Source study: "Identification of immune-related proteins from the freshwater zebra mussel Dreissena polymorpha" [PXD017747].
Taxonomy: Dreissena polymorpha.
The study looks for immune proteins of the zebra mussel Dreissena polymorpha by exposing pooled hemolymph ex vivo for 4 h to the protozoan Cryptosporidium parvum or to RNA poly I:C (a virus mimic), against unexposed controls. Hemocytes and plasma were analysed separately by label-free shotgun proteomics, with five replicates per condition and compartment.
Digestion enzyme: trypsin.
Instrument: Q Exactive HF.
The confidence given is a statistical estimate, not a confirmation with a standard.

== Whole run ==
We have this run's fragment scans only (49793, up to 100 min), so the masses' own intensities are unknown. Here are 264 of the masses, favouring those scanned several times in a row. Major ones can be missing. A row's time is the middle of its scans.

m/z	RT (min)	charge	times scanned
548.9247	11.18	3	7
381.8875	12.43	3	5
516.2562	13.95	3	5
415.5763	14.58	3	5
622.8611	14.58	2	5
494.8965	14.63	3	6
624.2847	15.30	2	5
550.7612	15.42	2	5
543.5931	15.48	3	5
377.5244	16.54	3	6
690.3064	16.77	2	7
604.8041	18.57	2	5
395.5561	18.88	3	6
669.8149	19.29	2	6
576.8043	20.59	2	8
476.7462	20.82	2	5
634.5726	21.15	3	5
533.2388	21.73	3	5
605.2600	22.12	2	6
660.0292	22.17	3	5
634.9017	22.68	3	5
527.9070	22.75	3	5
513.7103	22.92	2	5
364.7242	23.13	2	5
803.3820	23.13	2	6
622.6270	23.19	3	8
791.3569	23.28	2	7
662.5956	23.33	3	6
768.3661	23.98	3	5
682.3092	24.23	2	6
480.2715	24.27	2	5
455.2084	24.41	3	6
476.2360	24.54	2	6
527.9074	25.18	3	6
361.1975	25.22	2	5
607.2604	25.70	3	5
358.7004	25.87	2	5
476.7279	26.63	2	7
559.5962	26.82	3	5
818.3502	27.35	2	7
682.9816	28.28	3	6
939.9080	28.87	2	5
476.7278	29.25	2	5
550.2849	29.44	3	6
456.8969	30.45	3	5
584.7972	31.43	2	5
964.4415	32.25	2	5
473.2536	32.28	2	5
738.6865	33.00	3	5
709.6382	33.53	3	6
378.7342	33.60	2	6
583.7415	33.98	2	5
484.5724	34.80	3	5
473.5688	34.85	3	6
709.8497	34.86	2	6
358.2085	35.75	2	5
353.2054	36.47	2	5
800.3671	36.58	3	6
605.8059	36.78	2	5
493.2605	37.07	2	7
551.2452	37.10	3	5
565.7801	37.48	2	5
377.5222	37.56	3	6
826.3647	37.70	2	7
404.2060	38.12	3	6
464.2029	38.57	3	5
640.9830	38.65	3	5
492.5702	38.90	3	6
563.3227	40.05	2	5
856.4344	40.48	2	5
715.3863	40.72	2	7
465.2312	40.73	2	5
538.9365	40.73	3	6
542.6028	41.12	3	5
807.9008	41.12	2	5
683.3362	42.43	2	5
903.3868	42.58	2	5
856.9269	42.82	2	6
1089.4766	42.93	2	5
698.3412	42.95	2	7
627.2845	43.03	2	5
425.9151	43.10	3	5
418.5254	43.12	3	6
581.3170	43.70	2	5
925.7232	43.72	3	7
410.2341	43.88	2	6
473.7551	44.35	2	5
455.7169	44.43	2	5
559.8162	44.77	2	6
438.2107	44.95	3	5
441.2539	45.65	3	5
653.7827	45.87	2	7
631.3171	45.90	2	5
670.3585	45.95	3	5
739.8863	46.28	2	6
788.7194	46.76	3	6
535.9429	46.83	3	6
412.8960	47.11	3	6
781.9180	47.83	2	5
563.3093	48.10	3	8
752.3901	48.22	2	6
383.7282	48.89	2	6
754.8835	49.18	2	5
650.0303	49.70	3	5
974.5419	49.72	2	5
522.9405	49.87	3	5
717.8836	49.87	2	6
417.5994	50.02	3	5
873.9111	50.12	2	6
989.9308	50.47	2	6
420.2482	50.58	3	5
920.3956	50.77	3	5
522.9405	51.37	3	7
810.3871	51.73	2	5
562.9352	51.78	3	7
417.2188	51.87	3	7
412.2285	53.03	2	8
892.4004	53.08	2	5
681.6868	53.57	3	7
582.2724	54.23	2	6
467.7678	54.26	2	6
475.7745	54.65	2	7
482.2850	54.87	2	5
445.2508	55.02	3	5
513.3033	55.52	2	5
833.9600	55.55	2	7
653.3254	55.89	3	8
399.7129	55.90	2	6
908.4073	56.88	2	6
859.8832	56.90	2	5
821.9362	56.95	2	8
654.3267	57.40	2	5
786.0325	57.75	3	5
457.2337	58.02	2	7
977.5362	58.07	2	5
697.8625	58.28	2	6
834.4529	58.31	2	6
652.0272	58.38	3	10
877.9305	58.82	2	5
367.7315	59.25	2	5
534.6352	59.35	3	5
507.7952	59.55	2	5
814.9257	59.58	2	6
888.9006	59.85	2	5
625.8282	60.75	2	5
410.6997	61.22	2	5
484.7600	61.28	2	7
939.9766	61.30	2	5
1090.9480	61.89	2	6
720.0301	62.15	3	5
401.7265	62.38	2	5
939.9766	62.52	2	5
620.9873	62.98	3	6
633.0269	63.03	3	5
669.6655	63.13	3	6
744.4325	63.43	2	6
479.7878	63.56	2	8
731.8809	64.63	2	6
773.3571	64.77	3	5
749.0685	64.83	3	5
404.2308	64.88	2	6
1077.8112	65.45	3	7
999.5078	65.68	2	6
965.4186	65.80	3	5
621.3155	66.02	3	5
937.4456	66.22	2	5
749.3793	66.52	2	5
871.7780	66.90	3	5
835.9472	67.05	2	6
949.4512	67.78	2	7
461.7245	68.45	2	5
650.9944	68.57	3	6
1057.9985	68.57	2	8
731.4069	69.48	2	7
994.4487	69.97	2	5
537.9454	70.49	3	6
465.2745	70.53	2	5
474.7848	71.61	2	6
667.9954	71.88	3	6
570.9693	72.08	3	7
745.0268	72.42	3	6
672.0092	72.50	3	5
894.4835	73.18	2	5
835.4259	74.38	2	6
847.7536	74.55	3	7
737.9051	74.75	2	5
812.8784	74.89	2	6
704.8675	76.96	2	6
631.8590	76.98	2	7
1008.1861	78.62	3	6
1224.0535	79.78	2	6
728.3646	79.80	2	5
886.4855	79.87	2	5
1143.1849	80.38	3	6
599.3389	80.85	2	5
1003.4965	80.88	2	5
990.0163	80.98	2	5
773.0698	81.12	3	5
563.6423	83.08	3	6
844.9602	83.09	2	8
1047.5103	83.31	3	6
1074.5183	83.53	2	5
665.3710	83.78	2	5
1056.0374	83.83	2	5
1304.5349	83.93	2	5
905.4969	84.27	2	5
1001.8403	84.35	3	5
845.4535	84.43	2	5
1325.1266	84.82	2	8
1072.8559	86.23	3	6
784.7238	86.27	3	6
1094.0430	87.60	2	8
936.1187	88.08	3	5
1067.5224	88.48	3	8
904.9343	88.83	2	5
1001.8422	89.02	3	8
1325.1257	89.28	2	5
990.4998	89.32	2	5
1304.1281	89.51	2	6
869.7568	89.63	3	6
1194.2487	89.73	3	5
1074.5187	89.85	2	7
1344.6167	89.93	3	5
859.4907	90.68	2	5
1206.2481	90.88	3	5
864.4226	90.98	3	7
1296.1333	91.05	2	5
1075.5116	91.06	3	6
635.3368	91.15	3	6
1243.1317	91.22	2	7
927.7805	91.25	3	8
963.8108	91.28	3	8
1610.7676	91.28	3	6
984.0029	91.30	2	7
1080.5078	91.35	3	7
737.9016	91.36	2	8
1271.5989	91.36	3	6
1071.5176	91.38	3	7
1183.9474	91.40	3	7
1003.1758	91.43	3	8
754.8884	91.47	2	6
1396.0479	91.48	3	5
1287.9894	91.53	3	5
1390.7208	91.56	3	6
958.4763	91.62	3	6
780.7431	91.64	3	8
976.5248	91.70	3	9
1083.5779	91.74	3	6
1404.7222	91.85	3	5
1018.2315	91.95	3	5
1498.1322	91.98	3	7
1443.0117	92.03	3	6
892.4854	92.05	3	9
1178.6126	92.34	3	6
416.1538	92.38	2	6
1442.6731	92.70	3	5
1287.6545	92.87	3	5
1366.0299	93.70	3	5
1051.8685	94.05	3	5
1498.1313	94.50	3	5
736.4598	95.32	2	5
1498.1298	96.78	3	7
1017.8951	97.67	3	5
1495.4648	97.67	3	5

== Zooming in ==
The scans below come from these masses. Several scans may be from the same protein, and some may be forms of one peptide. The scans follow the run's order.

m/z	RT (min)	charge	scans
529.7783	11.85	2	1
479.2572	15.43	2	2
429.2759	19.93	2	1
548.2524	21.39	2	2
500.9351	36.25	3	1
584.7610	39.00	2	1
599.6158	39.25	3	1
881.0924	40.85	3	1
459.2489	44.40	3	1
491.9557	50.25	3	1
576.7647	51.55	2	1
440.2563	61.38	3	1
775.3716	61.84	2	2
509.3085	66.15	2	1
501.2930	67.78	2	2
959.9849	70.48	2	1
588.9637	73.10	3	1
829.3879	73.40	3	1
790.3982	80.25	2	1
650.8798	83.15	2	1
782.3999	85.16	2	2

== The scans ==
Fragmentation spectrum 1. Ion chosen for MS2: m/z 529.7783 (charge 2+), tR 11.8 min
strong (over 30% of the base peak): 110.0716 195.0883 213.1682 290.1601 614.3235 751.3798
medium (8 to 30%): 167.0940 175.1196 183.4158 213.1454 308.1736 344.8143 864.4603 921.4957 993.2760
Peptide call: HGLHPVQDR (confident)
Source protein: Xanthine dehydrogenase (DPMN_101836, A0A9D4LLS0)
Annotation: {"614.3235": "y5", "110.0716": "immonium H", "195.0883": "b2", "751.3798": "y6", "290.1601": "b3-H2O", "175.1196": "y1", "308.1736": "b3", "864.4603": "y7", "921.4957": "y8", "167.0940": "a2"}

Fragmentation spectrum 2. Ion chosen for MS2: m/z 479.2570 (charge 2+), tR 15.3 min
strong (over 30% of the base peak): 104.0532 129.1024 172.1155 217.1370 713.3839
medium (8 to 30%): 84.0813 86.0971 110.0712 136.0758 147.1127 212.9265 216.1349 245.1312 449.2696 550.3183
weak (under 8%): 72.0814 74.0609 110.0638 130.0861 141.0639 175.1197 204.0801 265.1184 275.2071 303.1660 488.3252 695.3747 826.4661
Peptide call: MLYTSSKK (confident)
Source protein: ADF-H domain-containing protein (DPMN_051335, A0A9D4CIT1)
Annotation: {"217.1370": "a2", "129.1024": "y1-H2O", "713.3839": "y6", "104.0532": "immonium M", "136.0758": "immonium Y", "84.0813": "immonium K-NH3", "245.1312": "b2", "550.3183": "y5", "86.0971": "immonium L/I", "216.1349": "y4-H2O 2+", "147.1127": "y1", "449.2696": "y4", "130.0861": "y1-NH3", "826.4661": "y7", "275.2071": "y2", "303.1660": "internal-SSK", "74.0609": "immonium T", "695.3747": "y6-H2O", "265.1184": "internal-YT"}

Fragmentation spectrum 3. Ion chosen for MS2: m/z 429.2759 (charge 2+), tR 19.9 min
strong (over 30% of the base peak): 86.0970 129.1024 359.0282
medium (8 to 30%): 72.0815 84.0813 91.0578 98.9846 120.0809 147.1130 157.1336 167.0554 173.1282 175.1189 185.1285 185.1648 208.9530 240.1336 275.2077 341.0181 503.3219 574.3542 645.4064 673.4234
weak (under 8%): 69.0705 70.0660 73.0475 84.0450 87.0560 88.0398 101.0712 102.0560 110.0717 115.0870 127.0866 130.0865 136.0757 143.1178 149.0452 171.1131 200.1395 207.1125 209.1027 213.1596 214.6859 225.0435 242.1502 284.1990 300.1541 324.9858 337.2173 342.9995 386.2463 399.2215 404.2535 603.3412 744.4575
Peptide call: LAVAVEKK (confident)
Source protein: Superoxide dismutase (DPMN_013072, A0A9D4N6P8)
Annotation: {"86.0970": "immonium L/I", "129.1024": "y1-H2O", "72.0815": "immonium V", "185.1285": "b2", "157.1336": "a2", "84.0813": "immonium K-NH3", "574.3542": "y5", "275.2077": "y2", "147.1130": "y1", "673.4234": "y6", "503.3219": "y4", "130.0865": "y1-NH3", "744.4575": "y7", "84.0450": "immonium E-H2O", "337.2173": "y6 2+", "284.1990": "b3", "399.2215": "internal-VAVE", "102.0560": "immonium E", "404.2535": "y3", "300.1541": "internal-AVE", "242.1502": "internal-AVA", "386.2463": "y3-H2O"}

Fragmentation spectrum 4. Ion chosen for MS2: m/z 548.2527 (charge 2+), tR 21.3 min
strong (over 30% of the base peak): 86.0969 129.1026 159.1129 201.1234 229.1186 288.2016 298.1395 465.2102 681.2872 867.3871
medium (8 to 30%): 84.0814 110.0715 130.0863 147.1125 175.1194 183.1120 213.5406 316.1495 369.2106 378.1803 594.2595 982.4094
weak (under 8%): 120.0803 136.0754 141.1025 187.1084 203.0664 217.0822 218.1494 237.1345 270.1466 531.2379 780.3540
Peptide call: LDSVSESC[Carbamidomethyl]AK (confident)
Source protein: Short-chain collagen C4-like (DPMN_034599, A0A9D4M7T8)
Annotation: {"86.0969": "immonium L/I", "681.2872": "y6", "229.1186": "b2", "129.1026": "y1-H2O", "465.2102": "y4", "201.1234": "a2", "867.3871": "y8", "159.1129": "internal-SV-CO", "298.1395": "b3-H2O", "84.0814": "immonium K-NH3", "316.1495": "b3", "130.0863": "y1-NH3", "147.1125": "y1", "378.1803": "y3", "982.4094": "y9", "594.2595": "y5", "218.1494": "y2", "203.0664": "internal-DS", "187.1084": "internal-SV", "780.3540": "y7", "217.0822": "internal-SE"}

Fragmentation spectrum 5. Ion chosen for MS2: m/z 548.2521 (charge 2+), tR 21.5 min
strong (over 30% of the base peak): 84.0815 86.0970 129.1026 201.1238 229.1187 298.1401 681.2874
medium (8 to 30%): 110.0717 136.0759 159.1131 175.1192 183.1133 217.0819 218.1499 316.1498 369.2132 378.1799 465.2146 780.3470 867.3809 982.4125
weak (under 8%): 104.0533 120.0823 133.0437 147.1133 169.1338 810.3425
Same precursor as scan 4 and at about the same time. Recurring here: that scan's y1, y2, y3, y4, y6, y7, y8 and y9.
Peptide call: LDSVSESC[Carbamidomethyl]AK (confident)
Source protein: Short-chain collagen C4-like (DPMN_034599, A0A9D4M7T8)
Annotation: {"86.0970": "immonium L/I", "681.2874": "y6", "229.1187": "b2", "129.1026": "y1-H2O", "201.1238": "a2", "84.0815": "immonium K-NH3", "298.1401": "b3-H2O", "867.3809": "y8", "465.2146": "y4", "316.1498": "b3", "982.4125": "y9", "378.1799": "y3", "218.1499": "y2", "780.3470": "y7", "217.0819": "internal-SE", "147.1133": "y1", "133.0437": "immonium C(cam)"}

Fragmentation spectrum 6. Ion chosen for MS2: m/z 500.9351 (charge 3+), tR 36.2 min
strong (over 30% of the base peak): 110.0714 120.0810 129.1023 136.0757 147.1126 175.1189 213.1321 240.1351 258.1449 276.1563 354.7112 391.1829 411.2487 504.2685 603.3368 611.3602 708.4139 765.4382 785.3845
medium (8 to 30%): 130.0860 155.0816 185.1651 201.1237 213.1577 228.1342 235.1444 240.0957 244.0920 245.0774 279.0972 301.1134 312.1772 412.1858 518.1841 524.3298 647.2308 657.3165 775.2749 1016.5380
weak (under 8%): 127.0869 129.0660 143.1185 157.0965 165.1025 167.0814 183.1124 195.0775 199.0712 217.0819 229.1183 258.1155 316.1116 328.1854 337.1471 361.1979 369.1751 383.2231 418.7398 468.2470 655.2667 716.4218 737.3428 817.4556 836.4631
Peptide call: INEKGDQIVLDEK (confident)
Source protein: ADF-H domain-containing protein (DPMN_051335, A0A9D4CIT1)
Annotation: {"129.1023": "y1-H2O", "258.1449": "y2-H2O", "276.1563": "y2", "603.3368": "y5", "504.2685": "y4", "147.1126": "y1", "391.1829": "y3", "785.3845": "b7", "130.0860": "y1-NH3", "1016.5380": "y9", "301.1134": "internal-GDQ", "657.3165": "b6", "228.1342": "b2", "328.1854": "internal-VLD", "468.2470": "b4-NH3", "716.4218": "y6"}
Looks chimeric with: QEYDEAGPSIVHR, charge 3, m/z 500.91; its peaks: y1 175.1189, y2 312.1772, y3 411.2487, y4 524.3298, y5 611.3602, y6 708.4139, y7 765.4382

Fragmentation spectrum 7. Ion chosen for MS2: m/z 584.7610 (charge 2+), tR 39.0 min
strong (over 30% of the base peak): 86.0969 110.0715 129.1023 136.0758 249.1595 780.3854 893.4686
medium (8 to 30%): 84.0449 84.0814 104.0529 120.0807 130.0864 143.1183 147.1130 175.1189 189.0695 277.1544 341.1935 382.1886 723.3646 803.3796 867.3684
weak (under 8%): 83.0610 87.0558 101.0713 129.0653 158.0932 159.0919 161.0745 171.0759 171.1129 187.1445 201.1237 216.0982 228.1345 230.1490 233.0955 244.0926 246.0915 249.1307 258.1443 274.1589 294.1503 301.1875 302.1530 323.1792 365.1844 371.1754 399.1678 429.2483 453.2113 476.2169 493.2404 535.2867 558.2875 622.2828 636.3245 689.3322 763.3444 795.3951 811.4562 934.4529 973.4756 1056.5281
Peptide call: MGINMEQAM[Oxidation]K (confident)
Source protein: Uncharacterized protein (DPMN_066046, A0A9D3YSR7)
Annotation: {"86.0969": "immonium L/I", "129.1023": "y1-H2O", "104.0529": "immonium M", "84.0814": "immonium K-NH3", "189.0695": "b2", "147.1130": "y1", "867.3684": "y7", "130.0864": "y1-NH3", "84.0449": "immonium E-H2O", "973.4756": "y9-CH4SO", "365.1844": "y3", "301.1875": "y3-CH4SO", "101.0713": "immonium Q", "622.2828": "y5", "87.0558": "immonium N", "689.3322": "y6-CH4SO", "558.2875": "y5-CH4SO", "302.1530": "b3", "294.1503": "y2", "161.0745": "a2", "476.2169": "y4-NH3", "493.2404": "y4", "429.2483": "y4-CH4SO", "399.1678": "b4-NH3", "274.1589": "a3", "230.1490": "y2-CH4SO"}
Looks chimeric with: LYLGSTGTTTR, charge 2, m/z 585.31; its peaks: y1 175.1189, b2 277.1544, y5 535.2867, y7 723.3646, y8 780.3854, y9 893.4686, y10 1056.5281

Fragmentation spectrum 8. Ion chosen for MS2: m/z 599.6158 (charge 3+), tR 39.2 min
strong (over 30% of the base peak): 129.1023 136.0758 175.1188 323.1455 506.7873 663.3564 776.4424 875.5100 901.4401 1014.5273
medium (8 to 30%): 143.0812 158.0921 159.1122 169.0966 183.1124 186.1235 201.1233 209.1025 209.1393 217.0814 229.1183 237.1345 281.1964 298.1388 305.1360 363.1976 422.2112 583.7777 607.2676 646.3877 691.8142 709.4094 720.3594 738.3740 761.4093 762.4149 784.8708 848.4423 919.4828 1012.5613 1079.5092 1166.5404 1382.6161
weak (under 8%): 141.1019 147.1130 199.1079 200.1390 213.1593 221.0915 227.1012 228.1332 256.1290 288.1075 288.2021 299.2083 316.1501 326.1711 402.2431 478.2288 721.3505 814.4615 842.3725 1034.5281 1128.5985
Compared with scan 4, this peptide measures about 701.33 Da heavier. Recurring here: scan 4's b2 and b3. Moved by the same mass: that scan's y1 to 848.4423 (y7 here), y2 to 919.4828 (y8 here), y3 to 1079.5092 (y9 here), y4 to 1166.5404 (y10 here), y6 to 1382.6161 (y12 here).
Peptide call: LDSVSESC[Carbamidomethyl]AKLEDSTR (confident)
Source protein: Short-chain collagen C4-like (DPMN_034599, A0A9D4M7T8)
Annotation: {"175.1188": "y1", "229.1183": "b2", "201.1233": "a2", "691.8142": "y12 2+", "720.3594": "y6", "363.1976": "y3", "919.4828": "y8", "158.0921": "y1-NH3", "1166.5404": "y10", "848.4423": "y7", "607.2676": "y5", "1079.5092": "y9", "1382.6161": "y12", "583.7777": "y10 2+", "784.8708": "y14 2+", "298.1388": "b3-H2O", "842.3725": "y15 2+", "478.2288": "y4", "316.1501": "b3"}

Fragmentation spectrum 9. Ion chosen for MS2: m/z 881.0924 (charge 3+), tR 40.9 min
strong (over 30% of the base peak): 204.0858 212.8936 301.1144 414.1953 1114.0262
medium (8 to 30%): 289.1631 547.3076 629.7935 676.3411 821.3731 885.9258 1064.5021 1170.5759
Peptide call: GDQIVLDEKGPKDDETSHEVLC[Carbamidomethyl]R as its M+1 isotope (fairly confident)
Source protein: ADF-H domain-containing protein (DPMN_051335, A0A9D4CIT1)
Annotation: {"301.1144": "b3", "1114.0262": "y19 2+", "414.1953": "b4", "1064.5021": "y18 2+", "547.3076": "y4", "885.9258": "y15 2+", "1170.5759": "y20 2+", "676.3411": "y5"}

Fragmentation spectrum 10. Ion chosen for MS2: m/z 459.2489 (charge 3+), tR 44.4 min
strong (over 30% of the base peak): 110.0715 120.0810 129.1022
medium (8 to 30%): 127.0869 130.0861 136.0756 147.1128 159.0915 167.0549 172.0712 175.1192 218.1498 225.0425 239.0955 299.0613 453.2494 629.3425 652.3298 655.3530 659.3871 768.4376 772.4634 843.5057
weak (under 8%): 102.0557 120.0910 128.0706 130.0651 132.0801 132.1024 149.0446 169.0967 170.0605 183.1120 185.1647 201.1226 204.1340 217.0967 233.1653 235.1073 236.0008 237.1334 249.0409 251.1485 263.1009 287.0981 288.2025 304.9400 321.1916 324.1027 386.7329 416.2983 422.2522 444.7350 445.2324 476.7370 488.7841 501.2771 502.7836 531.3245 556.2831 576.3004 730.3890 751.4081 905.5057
Peptide call: FDGNVALQDKIR (confident)
Source protein: Alpha-macroglobulin-like TED domain-containing protein (DPMN_108718, A0A9D4K911)
Annotation: {"120.0810": "immonium F", "175.1192": "y1", "843.5057": "y7", "772.4634": "y6", "659.3871": "y5", "453.2494": "prec-H2O 3+", "288.2025": "y2", "287.0981": "internal-DGN", "531.3245": "y4", "235.1073": "a2", "416.2983": "y3", "321.1916": "y5-H2O 2+", "263.1009": "b2", "386.7329": "y6 2+", "422.2522": "y7 2+"}

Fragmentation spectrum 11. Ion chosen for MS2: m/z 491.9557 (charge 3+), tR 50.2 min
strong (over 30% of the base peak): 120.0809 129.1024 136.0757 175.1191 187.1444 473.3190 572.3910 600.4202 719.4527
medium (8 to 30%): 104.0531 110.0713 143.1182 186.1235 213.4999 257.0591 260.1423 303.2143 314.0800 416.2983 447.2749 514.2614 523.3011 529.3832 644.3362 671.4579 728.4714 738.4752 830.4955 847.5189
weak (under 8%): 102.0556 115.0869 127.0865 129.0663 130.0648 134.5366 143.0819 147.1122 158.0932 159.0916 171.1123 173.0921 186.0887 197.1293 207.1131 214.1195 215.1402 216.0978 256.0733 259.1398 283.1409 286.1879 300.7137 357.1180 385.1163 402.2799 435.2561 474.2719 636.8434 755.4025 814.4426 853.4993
Peptide call: DGKNVLQFVAVKR (confident)
Source protein: Nudix hydrolase domain-containing protein (DPMN_008342, A0A9D4MZ36)
Annotation: {"175.1191": "y1", "120.0809": "immonium F", "473.3190": "y4", "719.4527": "y6", "572.3910": "y5", "514.2614": "b5", "303.2143": "y2", "847.5189": "y7", "830.4955": "y7-NH3", "402.2799": "y3", "286.1879": "y2-NH3", "755.4025": "b7", "158.0932": "y1-NH3", "283.1409": "b3-H2O"}

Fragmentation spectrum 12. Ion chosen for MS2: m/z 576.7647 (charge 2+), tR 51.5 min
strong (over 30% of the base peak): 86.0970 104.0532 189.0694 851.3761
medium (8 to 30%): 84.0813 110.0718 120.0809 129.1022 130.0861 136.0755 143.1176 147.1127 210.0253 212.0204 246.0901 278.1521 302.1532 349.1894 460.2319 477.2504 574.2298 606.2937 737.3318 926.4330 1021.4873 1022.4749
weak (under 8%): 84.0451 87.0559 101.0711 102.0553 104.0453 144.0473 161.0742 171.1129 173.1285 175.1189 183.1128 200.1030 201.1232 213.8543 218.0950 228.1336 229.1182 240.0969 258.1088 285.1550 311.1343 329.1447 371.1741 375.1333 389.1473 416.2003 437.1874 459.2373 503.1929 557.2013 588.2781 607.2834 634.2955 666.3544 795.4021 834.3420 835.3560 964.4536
Relative to scan 7, this peptide measures about 15.99 Da lighter. Shared peaks include that scan's b2, b3 and y1. Shifted by that mass: that scan's y2 to 278.1521, y3 to 349.1894, y4 to 477.2504, y5 to 606.2937, y7 to 851.3761.
Peptide call: MGINMEQAMK (confident)
Source protein: Uncharacterized protein (DPMN_066046, A0A9D3YSR7)
Annotation: {"86.0970": "immonium L/I", "104.0532": "immonium M", "189.0694": "b2", "851.3761": "y7", "129.1022": "y1-H2O", "147.1127": "y1", "737.3318": "y6", "606.2937": "y5", "278.1521": "y2", "143.1176": "internal-GI-CO", "1021.4873": "y9", "84.0813": "immonium K-NH3", "349.1894": "y3", "477.2504": "y4", "130.0861": "y1-NH3", "246.0901": "internal-NM", "302.1532": "b3", "834.3420": "y7-NH3", "171.1129": "internal-GI", "375.1333": "internal-NME", "161.0742": "a2", "228.1336": "internal-IN", "87.0559": "immonium N", "588.2781": "y5-H2O", "102.0553": "immonium E", "285.1550": "internal-GIN", "101.0711": "immonium Q", "84.0451": "immonium E-H2O", "389.1473": "internal-MEQ", "240.0969": "internal-EQ-H2O", "311.1343": "internal-EQA-H2O", "218.0950": "internal-NM-CO", "459.2373": "y4-H2O", "329.1447": "internal-EQA", "964.4536": "y8", "503.1929": "internal-NMEQ", "416.2003": "b4", "200.1030": "internal-QA", "258.1088": "internal-EQ"}

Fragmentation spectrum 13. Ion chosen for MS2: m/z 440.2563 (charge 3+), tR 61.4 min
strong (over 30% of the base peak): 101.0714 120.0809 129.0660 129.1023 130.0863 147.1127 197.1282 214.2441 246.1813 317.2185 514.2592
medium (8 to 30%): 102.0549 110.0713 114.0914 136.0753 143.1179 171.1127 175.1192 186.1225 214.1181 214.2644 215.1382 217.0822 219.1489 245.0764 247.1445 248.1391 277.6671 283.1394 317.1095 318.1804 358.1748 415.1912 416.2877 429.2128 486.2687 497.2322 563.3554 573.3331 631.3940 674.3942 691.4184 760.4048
Peptide call: DGKNVLQFVAVK as its M+1 isotope (confident)
Source protein: Nudix hydrolase domain-containing protein (DPMN_008342, A0A9D4MZ36)
Annotation: {"129.1023": "y1-H2O", "514.2592": "b5", "147.1127": "y1", "120.0809": "immonium F", "246.1813": "y2", "130.0863": "y1-NH3", "101.0714": "immonium Q", "317.2185": "y3", "416.2877": "y4", "318.1804": "internal-FVA", "415.1912": "b4", "247.1445": "internal-FV", "674.3942": "y6-NH3", "497.2322": "b5-NH3", "143.1179": "internal-VA-CO", "219.1489": "internal-FV-CO", "691.4184": "y6", "283.1394": "b3-H2O", "171.1127": "internal-VA", "563.3554": "y5", "186.1225": "internal-GK", "486.2687": "a5", "214.1181": "internal-NV"}

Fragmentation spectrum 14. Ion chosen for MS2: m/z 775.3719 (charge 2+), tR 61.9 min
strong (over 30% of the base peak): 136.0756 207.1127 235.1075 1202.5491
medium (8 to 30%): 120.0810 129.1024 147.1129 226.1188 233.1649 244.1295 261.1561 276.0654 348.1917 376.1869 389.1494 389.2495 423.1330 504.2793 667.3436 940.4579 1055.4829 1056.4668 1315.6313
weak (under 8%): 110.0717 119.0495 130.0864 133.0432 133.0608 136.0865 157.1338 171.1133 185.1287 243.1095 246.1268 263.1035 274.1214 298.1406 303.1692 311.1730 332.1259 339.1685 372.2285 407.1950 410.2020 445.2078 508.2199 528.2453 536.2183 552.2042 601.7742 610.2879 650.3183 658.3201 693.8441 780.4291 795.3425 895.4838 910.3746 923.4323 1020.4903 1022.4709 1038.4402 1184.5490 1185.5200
Peptide call: YALFDC[Carbamidomethyl]IYDKNK (confident)
Source protein: ADF-H domain-containing protein (DPMN_051335, A0A9D4CIT1)
Annotation: {"235.1075": "b2", "207.1127": "a2", "136.0756": "immonium Y", "1202.5491": "y9", "1055.4829": "y8", "667.3436": "y5", "129.1024": "y1-H2O", "261.1561": "y2", "940.4579": "y7", "120.0810": "immonium F", "389.2495": "y3", "348.1917": "b3", "504.2793": "y4", "276.0654": "internal-DC[Carbamidomethyl]", "423.1330": "internal-FDC[Carbamidomethyl]", "1315.6313": "y10", "147.1129": "y1", "389.1494": "internal-DC[Carbamidomethyl]I", "244.1295": "y2-NH3", "376.1869": "internal-LFD", "157.1338": "internal-AL-CO", "780.4291": "y6", "658.3201": "y10 2+", "601.7742": "y9 2+", "536.2183": "internal-LFDC[Carbamidomethyl]", "130.0864": "y1-NH3", "923.4323": "y7-NH3", "650.3183": "y5-NH3", "274.1214": "internal-C[Carbamidomethyl]I", "693.8441": "y11 2+", "133.0432": "immonium C(cam)", "407.1950": "internal-YDK", "528.2453": "y8 2+", "185.1287": "internal-AL", "1184.5490": "y9-H2O", "246.1268": "internal-C[Carbamidomethyl]I-CO", "372.2285": "y3-NH3", "1185.5200": "y9-NH3", "610.2879": "b5", "263.1035": "internal-FD"}

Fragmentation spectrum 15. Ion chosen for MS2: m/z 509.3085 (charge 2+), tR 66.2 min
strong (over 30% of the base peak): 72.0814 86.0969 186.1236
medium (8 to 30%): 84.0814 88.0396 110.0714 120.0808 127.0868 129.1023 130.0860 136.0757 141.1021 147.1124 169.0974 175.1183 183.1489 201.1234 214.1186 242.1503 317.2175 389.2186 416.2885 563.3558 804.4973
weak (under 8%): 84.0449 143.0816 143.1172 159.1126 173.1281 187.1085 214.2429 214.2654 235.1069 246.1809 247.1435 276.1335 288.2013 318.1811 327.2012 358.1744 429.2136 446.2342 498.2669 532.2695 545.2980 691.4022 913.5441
Peptide call: NVLQFVAVK (confident)
Source protein: Nudix hydrolase domain-containing protein (DPMN_008342, A0A9D4MZ36)
Annotation: {"186.1236": "a2", "86.0969": "immonium L/I", "72.0814": "immonium V", "804.4973": "y7", "214.1186": "b2", "147.1124": "y1", "120.0808": "immonium F", "129.1023": "y1-H2O", "317.2175": "y3", "84.0814": "immonium K-NH3", "563.3558": "y5", "242.1503": "internal-LQ", "389.2186": "internal-LQF", "416.2885": "y4", "130.0860": "y1-NH3", "246.1809": "y2", "318.1811": "internal-FVA", "327.2012": "b3", "247.1435": "internal-FV", "276.1335": "internal-QF", "84.0449": "immonium Q-NH3"}

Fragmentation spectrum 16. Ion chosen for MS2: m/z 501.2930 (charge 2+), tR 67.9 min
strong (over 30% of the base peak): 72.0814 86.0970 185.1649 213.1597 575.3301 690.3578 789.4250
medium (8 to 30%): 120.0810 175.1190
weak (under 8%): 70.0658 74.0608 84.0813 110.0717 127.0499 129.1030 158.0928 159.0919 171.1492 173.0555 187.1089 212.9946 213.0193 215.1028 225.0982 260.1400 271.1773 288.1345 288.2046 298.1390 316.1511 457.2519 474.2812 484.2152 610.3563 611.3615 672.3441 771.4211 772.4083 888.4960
Peptide call: LVVDTWIR (confident)
Source protein: Sushi domain-containing protein (DPMN_150162, A0A9D4J5Q0)
Annotation: {"185.1649": "a2", "86.0970": "immonium L/I", "789.4250": "y6", "575.3301": "y4", "72.0814": "immonium V", "213.1597": "b2", "690.3578": "y5", "175.1190": "y1", "888.4960": "y7", "271.1773": "y2-NH3", "159.0919": "immonium W", "474.2812": "y3", "316.1511": "internal-VDT", "457.2519": "y3-NH3", "672.3441": "y5-H2O", "215.1028": "internal-VD", "771.4211": "y6-H2O", "288.1345": "internal-TW", "288.2046": "y2", "74.0608": "immonium T", "260.1400": "internal-TW-CO", "187.1089": "internal-VD-CO", "298.1390": "internal-VDT-H2O", "158.0928": "y1-NH3"}

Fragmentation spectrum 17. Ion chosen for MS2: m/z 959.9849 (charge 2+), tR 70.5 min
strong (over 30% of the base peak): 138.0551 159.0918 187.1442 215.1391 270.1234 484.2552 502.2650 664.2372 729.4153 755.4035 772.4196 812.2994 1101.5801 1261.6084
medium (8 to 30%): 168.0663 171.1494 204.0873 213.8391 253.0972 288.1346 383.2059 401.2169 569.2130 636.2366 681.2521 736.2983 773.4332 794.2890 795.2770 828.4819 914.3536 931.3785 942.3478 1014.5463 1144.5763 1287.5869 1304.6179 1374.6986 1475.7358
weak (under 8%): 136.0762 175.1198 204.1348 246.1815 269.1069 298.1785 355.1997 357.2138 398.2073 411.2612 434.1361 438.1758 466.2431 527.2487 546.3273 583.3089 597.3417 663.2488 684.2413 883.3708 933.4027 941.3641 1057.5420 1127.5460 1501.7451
Peptide call: no peptide assigned

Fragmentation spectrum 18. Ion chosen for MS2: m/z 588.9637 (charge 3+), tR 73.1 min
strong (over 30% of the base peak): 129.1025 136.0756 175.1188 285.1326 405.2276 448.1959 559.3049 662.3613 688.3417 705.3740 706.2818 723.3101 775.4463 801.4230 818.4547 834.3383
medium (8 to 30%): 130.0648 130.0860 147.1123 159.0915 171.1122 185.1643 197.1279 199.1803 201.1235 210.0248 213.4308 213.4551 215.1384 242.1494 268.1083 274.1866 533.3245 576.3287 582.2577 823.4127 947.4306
Peptide call: FHYEEQLLEK[Carbamyl]MVR (fairly confident)
Source protein: Short-chain collagen C4-like (DPMN_034599, A0A9D4M7T8)
Annotation: {"175.1188": "y1", "136.0756": "immonium Y", "834.3383": "b6", "285.1326": "b2", "688.3417": "y5-NH3", "705.3740": "y5", "706.2818": "b5", "448.1959": "b3", "818.4547": "y6", "801.4230": "y6-NH3", "405.2276": "y3", "559.3049": "y4-NH3", "274.1866": "y2", "576.3287": "y4", "947.4306": "b7", "242.1494": "internal-QL"}

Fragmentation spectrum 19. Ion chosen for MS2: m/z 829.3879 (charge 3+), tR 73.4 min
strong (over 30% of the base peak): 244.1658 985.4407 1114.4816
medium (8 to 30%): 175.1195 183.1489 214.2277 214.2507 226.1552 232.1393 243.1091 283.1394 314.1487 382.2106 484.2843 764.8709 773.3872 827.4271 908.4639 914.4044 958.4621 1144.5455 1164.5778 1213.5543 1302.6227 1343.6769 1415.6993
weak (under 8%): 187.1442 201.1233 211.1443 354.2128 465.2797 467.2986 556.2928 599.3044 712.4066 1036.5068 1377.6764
Peptide call: FSLHAGDDAAEVQWMDIDHSLK as its M+1 isotope (confident)
Source protein: Nudix hydrolase domain-containing protein (DPMN_008342, A0A9D4MZ36)
Annotation: {"1114.4816": "b11", "985.4407": "b10", "1144.5455": "y9", "914.4044": "b9", "958.4621": "y8", "827.4271": "y7", "484.2843": "y4", "1213.5543": "b12", "599.3044": "y5", "712.4066": "y6", "556.2928": "b5"}

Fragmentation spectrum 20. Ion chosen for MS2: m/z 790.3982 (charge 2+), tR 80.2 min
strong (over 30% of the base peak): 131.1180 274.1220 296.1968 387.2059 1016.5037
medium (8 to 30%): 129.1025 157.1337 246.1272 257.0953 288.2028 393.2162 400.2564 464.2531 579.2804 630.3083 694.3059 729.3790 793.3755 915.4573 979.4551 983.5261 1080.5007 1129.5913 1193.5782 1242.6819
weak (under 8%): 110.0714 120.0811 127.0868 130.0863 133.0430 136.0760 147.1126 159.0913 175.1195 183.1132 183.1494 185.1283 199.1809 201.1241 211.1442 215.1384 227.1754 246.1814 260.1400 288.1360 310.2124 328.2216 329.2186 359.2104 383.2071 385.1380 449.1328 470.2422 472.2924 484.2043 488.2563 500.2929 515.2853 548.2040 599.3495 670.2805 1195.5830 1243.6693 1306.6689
Peptide call: LC[Carbamidomethyl]LITWVDDAM[Oxidation]VK (confident)
Source protein: ADF-H domain-containing protein (DPMN_051335, A0A9D4CIT1)
Annotation: {"274.1220": "b2", "387.2059": "b3", "1016.5037": "y9-CH4SO", "246.1272": "a2", "1080.5007": "y9", "979.4551": "y8", "793.3755": "y7", "915.4573": "y8-CH4SO", "129.1025": "y1-H2O", "694.3059": "y6", "1129.5913": "y10-CH4SO", "464.2531": "y4", "630.3083": "y6-CH4SO", "729.3790": "y7-CH4SO", "393.2162": "y3", "1193.5782": "y10", "400.2564": "y4-CH4SO", "579.2804": "y5", "199.1809": "internal-LI-CO", "515.2853": "y5-CH4SO", "288.1360": "internal-TW", "147.1126": "y1", "133.0430": "immonium C(cam)", "159.0913": "immonium W", "310.2124": "internal-LIT-H2O", "329.2186": "y3-CH4SO", "449.1328": "internal-DDAM[Oxidation]", "246.1814": "y2", "1306.6689": "y11", "215.1384": "internal-IT", "227.1754": "internal-LI", "472.2924": "a4", "130.0863": "y1-NH3", "488.2563": "internal-C[Carbamidomethyl]LIT", "328.2216": "internal-LIT", "260.1400": "internal-TW-CO", "500.2929": "b4", "359.2104": "a3"}

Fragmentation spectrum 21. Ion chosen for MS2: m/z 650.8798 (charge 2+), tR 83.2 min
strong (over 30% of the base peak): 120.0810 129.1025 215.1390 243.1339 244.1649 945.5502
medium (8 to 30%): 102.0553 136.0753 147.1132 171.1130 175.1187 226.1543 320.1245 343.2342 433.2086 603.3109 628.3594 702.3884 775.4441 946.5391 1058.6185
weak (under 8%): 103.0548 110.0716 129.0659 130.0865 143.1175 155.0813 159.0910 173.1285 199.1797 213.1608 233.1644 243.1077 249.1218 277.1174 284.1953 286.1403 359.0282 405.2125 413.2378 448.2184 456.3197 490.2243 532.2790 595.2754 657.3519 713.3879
Peptide call: IEIGLFGDIVPK (confident)
Source protein: Peptidyl-prolyl cis-trans isomerase (DPMN_174278, A0A9D4E601)
Annotation: {"243.1339": "b2", "215.1390": "a2", "244.1649": "y2", "120.0810": "immonium F", "129.1025": "y1-H2O", "945.5502": "y9", "775.4441": "y7", "147.1132": "y1", "1058.6185": "y10", "628.3594": "y6", "226.1543": "y2-H2O", "171.1130": "internal-IG", "433.2086": "internal-LFGD", "343.2342": "y3", "102.0553": "immonium E", "320.1245": "internal-FGD", "413.2378": "b4", "286.1403": "internal-GDI", "284.1953": "internal-IGL", "130.0865": "y1-NH3", "456.3197": "y4", "143.1175": "internal-IG-CO", "213.1608": "internal-IV"}

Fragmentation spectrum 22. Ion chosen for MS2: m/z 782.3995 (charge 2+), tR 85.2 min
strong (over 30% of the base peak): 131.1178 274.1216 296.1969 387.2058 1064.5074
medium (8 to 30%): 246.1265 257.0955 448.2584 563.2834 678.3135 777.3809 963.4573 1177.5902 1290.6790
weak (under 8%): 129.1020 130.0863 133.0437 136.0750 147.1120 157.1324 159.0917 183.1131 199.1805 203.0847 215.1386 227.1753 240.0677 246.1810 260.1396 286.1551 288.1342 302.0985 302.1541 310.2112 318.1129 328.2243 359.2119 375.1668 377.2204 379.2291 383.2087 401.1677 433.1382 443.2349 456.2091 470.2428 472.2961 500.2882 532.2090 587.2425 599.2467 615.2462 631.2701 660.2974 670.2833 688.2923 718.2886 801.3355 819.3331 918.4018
Relative to scan 20, the neutral mass is about 16.00 Da lighter. The peaks in common include that scan's b2, b3, b4, y1 and y2. Shifted by that mass: that scan's y3 to 377.2204, y4 to 448.2584, y5 to 563.2834, y6 to 678.3135, y7 to 777.3809.
Peptide call: LC[Carbamidomethyl]LITWVDDAMVK (confident)
Source protein: ADF-H domain-containing protein (DPMN_051335, A0A9D4CIT1)
Annotation: {"274.1216": "b2", "387.2058": "b3", "1064.5074": "y9", "246.1265": "a2", "1177.5902": "y10", "963.4573": "y8", "777.3809": "y7", "678.3135": "y6", "448.2584": "y4", "1290.6790": "y11", "563.2834": "y5", "377.2204": "y3", "147.1120": "y1", "433.1382": "internal-DDAM", "288.1342": "internal-TW", "246.1810": "y2", "129.1020": "y1-H2O", "401.1677": "internal-VDDA", "302.0985": "internal-DDA", "159.0917": "immonium W", "130.0863": "y1-NH3", "199.1805": "internal-LI-CO", "227.1753": "internal-LI", "133.0437": "immonium C(cam)", "318.1129": "internal-DAM", "500.2882": "b4", "215.1386": "internal-IT", "472.2961": "a4", "328.2243": "internal-LIT", "203.0847": "internal-AM", "260.1396": "internal-TW-CO", "310.2112": "internal-LIT-H2O", "660.2974": "y6-H2O", "286.1551": "internal-WV", "302.1541": "internal-AMV", "359.2119": "a3"}

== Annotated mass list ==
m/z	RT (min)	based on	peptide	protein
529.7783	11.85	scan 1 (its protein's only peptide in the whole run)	HGLHPVQDR	Xanthine dehydrogenase (A0A9D4LLS0) (rests on one peptide)
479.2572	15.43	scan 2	MLYTSSKK	ADF-H domain-containing protein (A0A9D4CIT1)
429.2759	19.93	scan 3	LAVAVEKK	Superoxide dismutase (A0A9D4N6P8)
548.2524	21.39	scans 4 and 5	LDSVSESC[Carbamidomethyl]AK	Short-chain collagen C4-like (A0A9D4M7T8)
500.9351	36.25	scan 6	INEKGDQIVLDEK	ADF-H domain-containing protein (A0A9D4CIT1)
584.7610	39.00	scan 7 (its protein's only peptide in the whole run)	MGINMEQAM[Oxidation]K	Uncharacterized protein (A0A9D3YSR7) (rests on one peptide)
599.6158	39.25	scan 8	LDSVSESC[Carbamidomethyl]AKLEDSTR	Short-chain collagen C4-like (A0A9D4M7T8)
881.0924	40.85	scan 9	GDQIVLDEKGPKDDETSHEVLC[Carbamidomethyl]R as its M+1 isotope	ADF-H domain-containing protein (A0A9D4CIT1)
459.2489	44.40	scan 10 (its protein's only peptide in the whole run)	FDGNVALQDKIR	Alpha-macroglobulin-like TED domain-containing protein (A0A9D4K911) (rests on one peptide)
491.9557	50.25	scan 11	DGKNVLQFVAVKR	Nudix hydrolase domain-containing protein (A0A9D4MZ36)
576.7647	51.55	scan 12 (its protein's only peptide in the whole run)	MGINMEQAMK	Uncharacterized protein (A0A9D3YSR7) (rests on one peptide)
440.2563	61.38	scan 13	DGKNVLQFVAVK as its M+1 isotope	Nudix hydrolase domain-containing protein (A0A9D4MZ36)
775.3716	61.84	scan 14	YALFDC[Carbamidomethyl]IYDKNK	ADF-H domain-containing protein (A0A9D4CIT1)
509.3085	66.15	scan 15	NVLQFVAVK	Nudix hydrolase domain-containing protein (A0A9D4MZ36)
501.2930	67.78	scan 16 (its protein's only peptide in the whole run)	LVVDTWIR	Sushi domain-containing protein (A0A9D4J5Q0) (rests on one peptide)
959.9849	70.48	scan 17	not assigned	-
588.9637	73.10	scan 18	FHYEEQLLEK[Carbamyl]MVR	Short-chain collagen C4-like (A0A9D4M7T8)
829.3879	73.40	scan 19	FSLHAGDDAAEVQWMDIDHSLK as its M+1 isotope	Nudix hydrolase domain-containing protein (A0A9D4MZ36)
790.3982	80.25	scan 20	LC[Carbamidomethyl]LITWVDDAM[Oxidation]VK	ADF-H domain-containing protein (A0A9D4CIT1)
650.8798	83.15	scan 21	IEIGLFGDIVPK	Peptidyl-prolyl cis-trans isomerase (A0A9D4E601)
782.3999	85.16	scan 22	LC[Carbamidomethyl]LITWVDDAMVK	ADF-H domain-containing protein (A0A9D4CIT1)

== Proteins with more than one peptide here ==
- Scans 2, 6, 9, 14, 20 and 22: 5 peptides of ADF-H domain-containing protein (DPMN_051335, A0A9D4CIT1). These scans cover residues 31-57, 70-81, 85-97 and 102-109 of its 144 residues.
- Scans 4, 5, 8 and 18: 3 peptides of Short-chain collagen C4-like (DPMN_034599, A0A9D4M7T8). These scans cover residues 31-43 and 55-70 of its 258 residues.
- Scans 11, 13, 15 and 19: 4 peptides of Nudix hydrolase domain-containing protein (DPMN_008342, A0A9D4MZ36). These scans cover residues 137-149 and 242-263 of its 283 residues.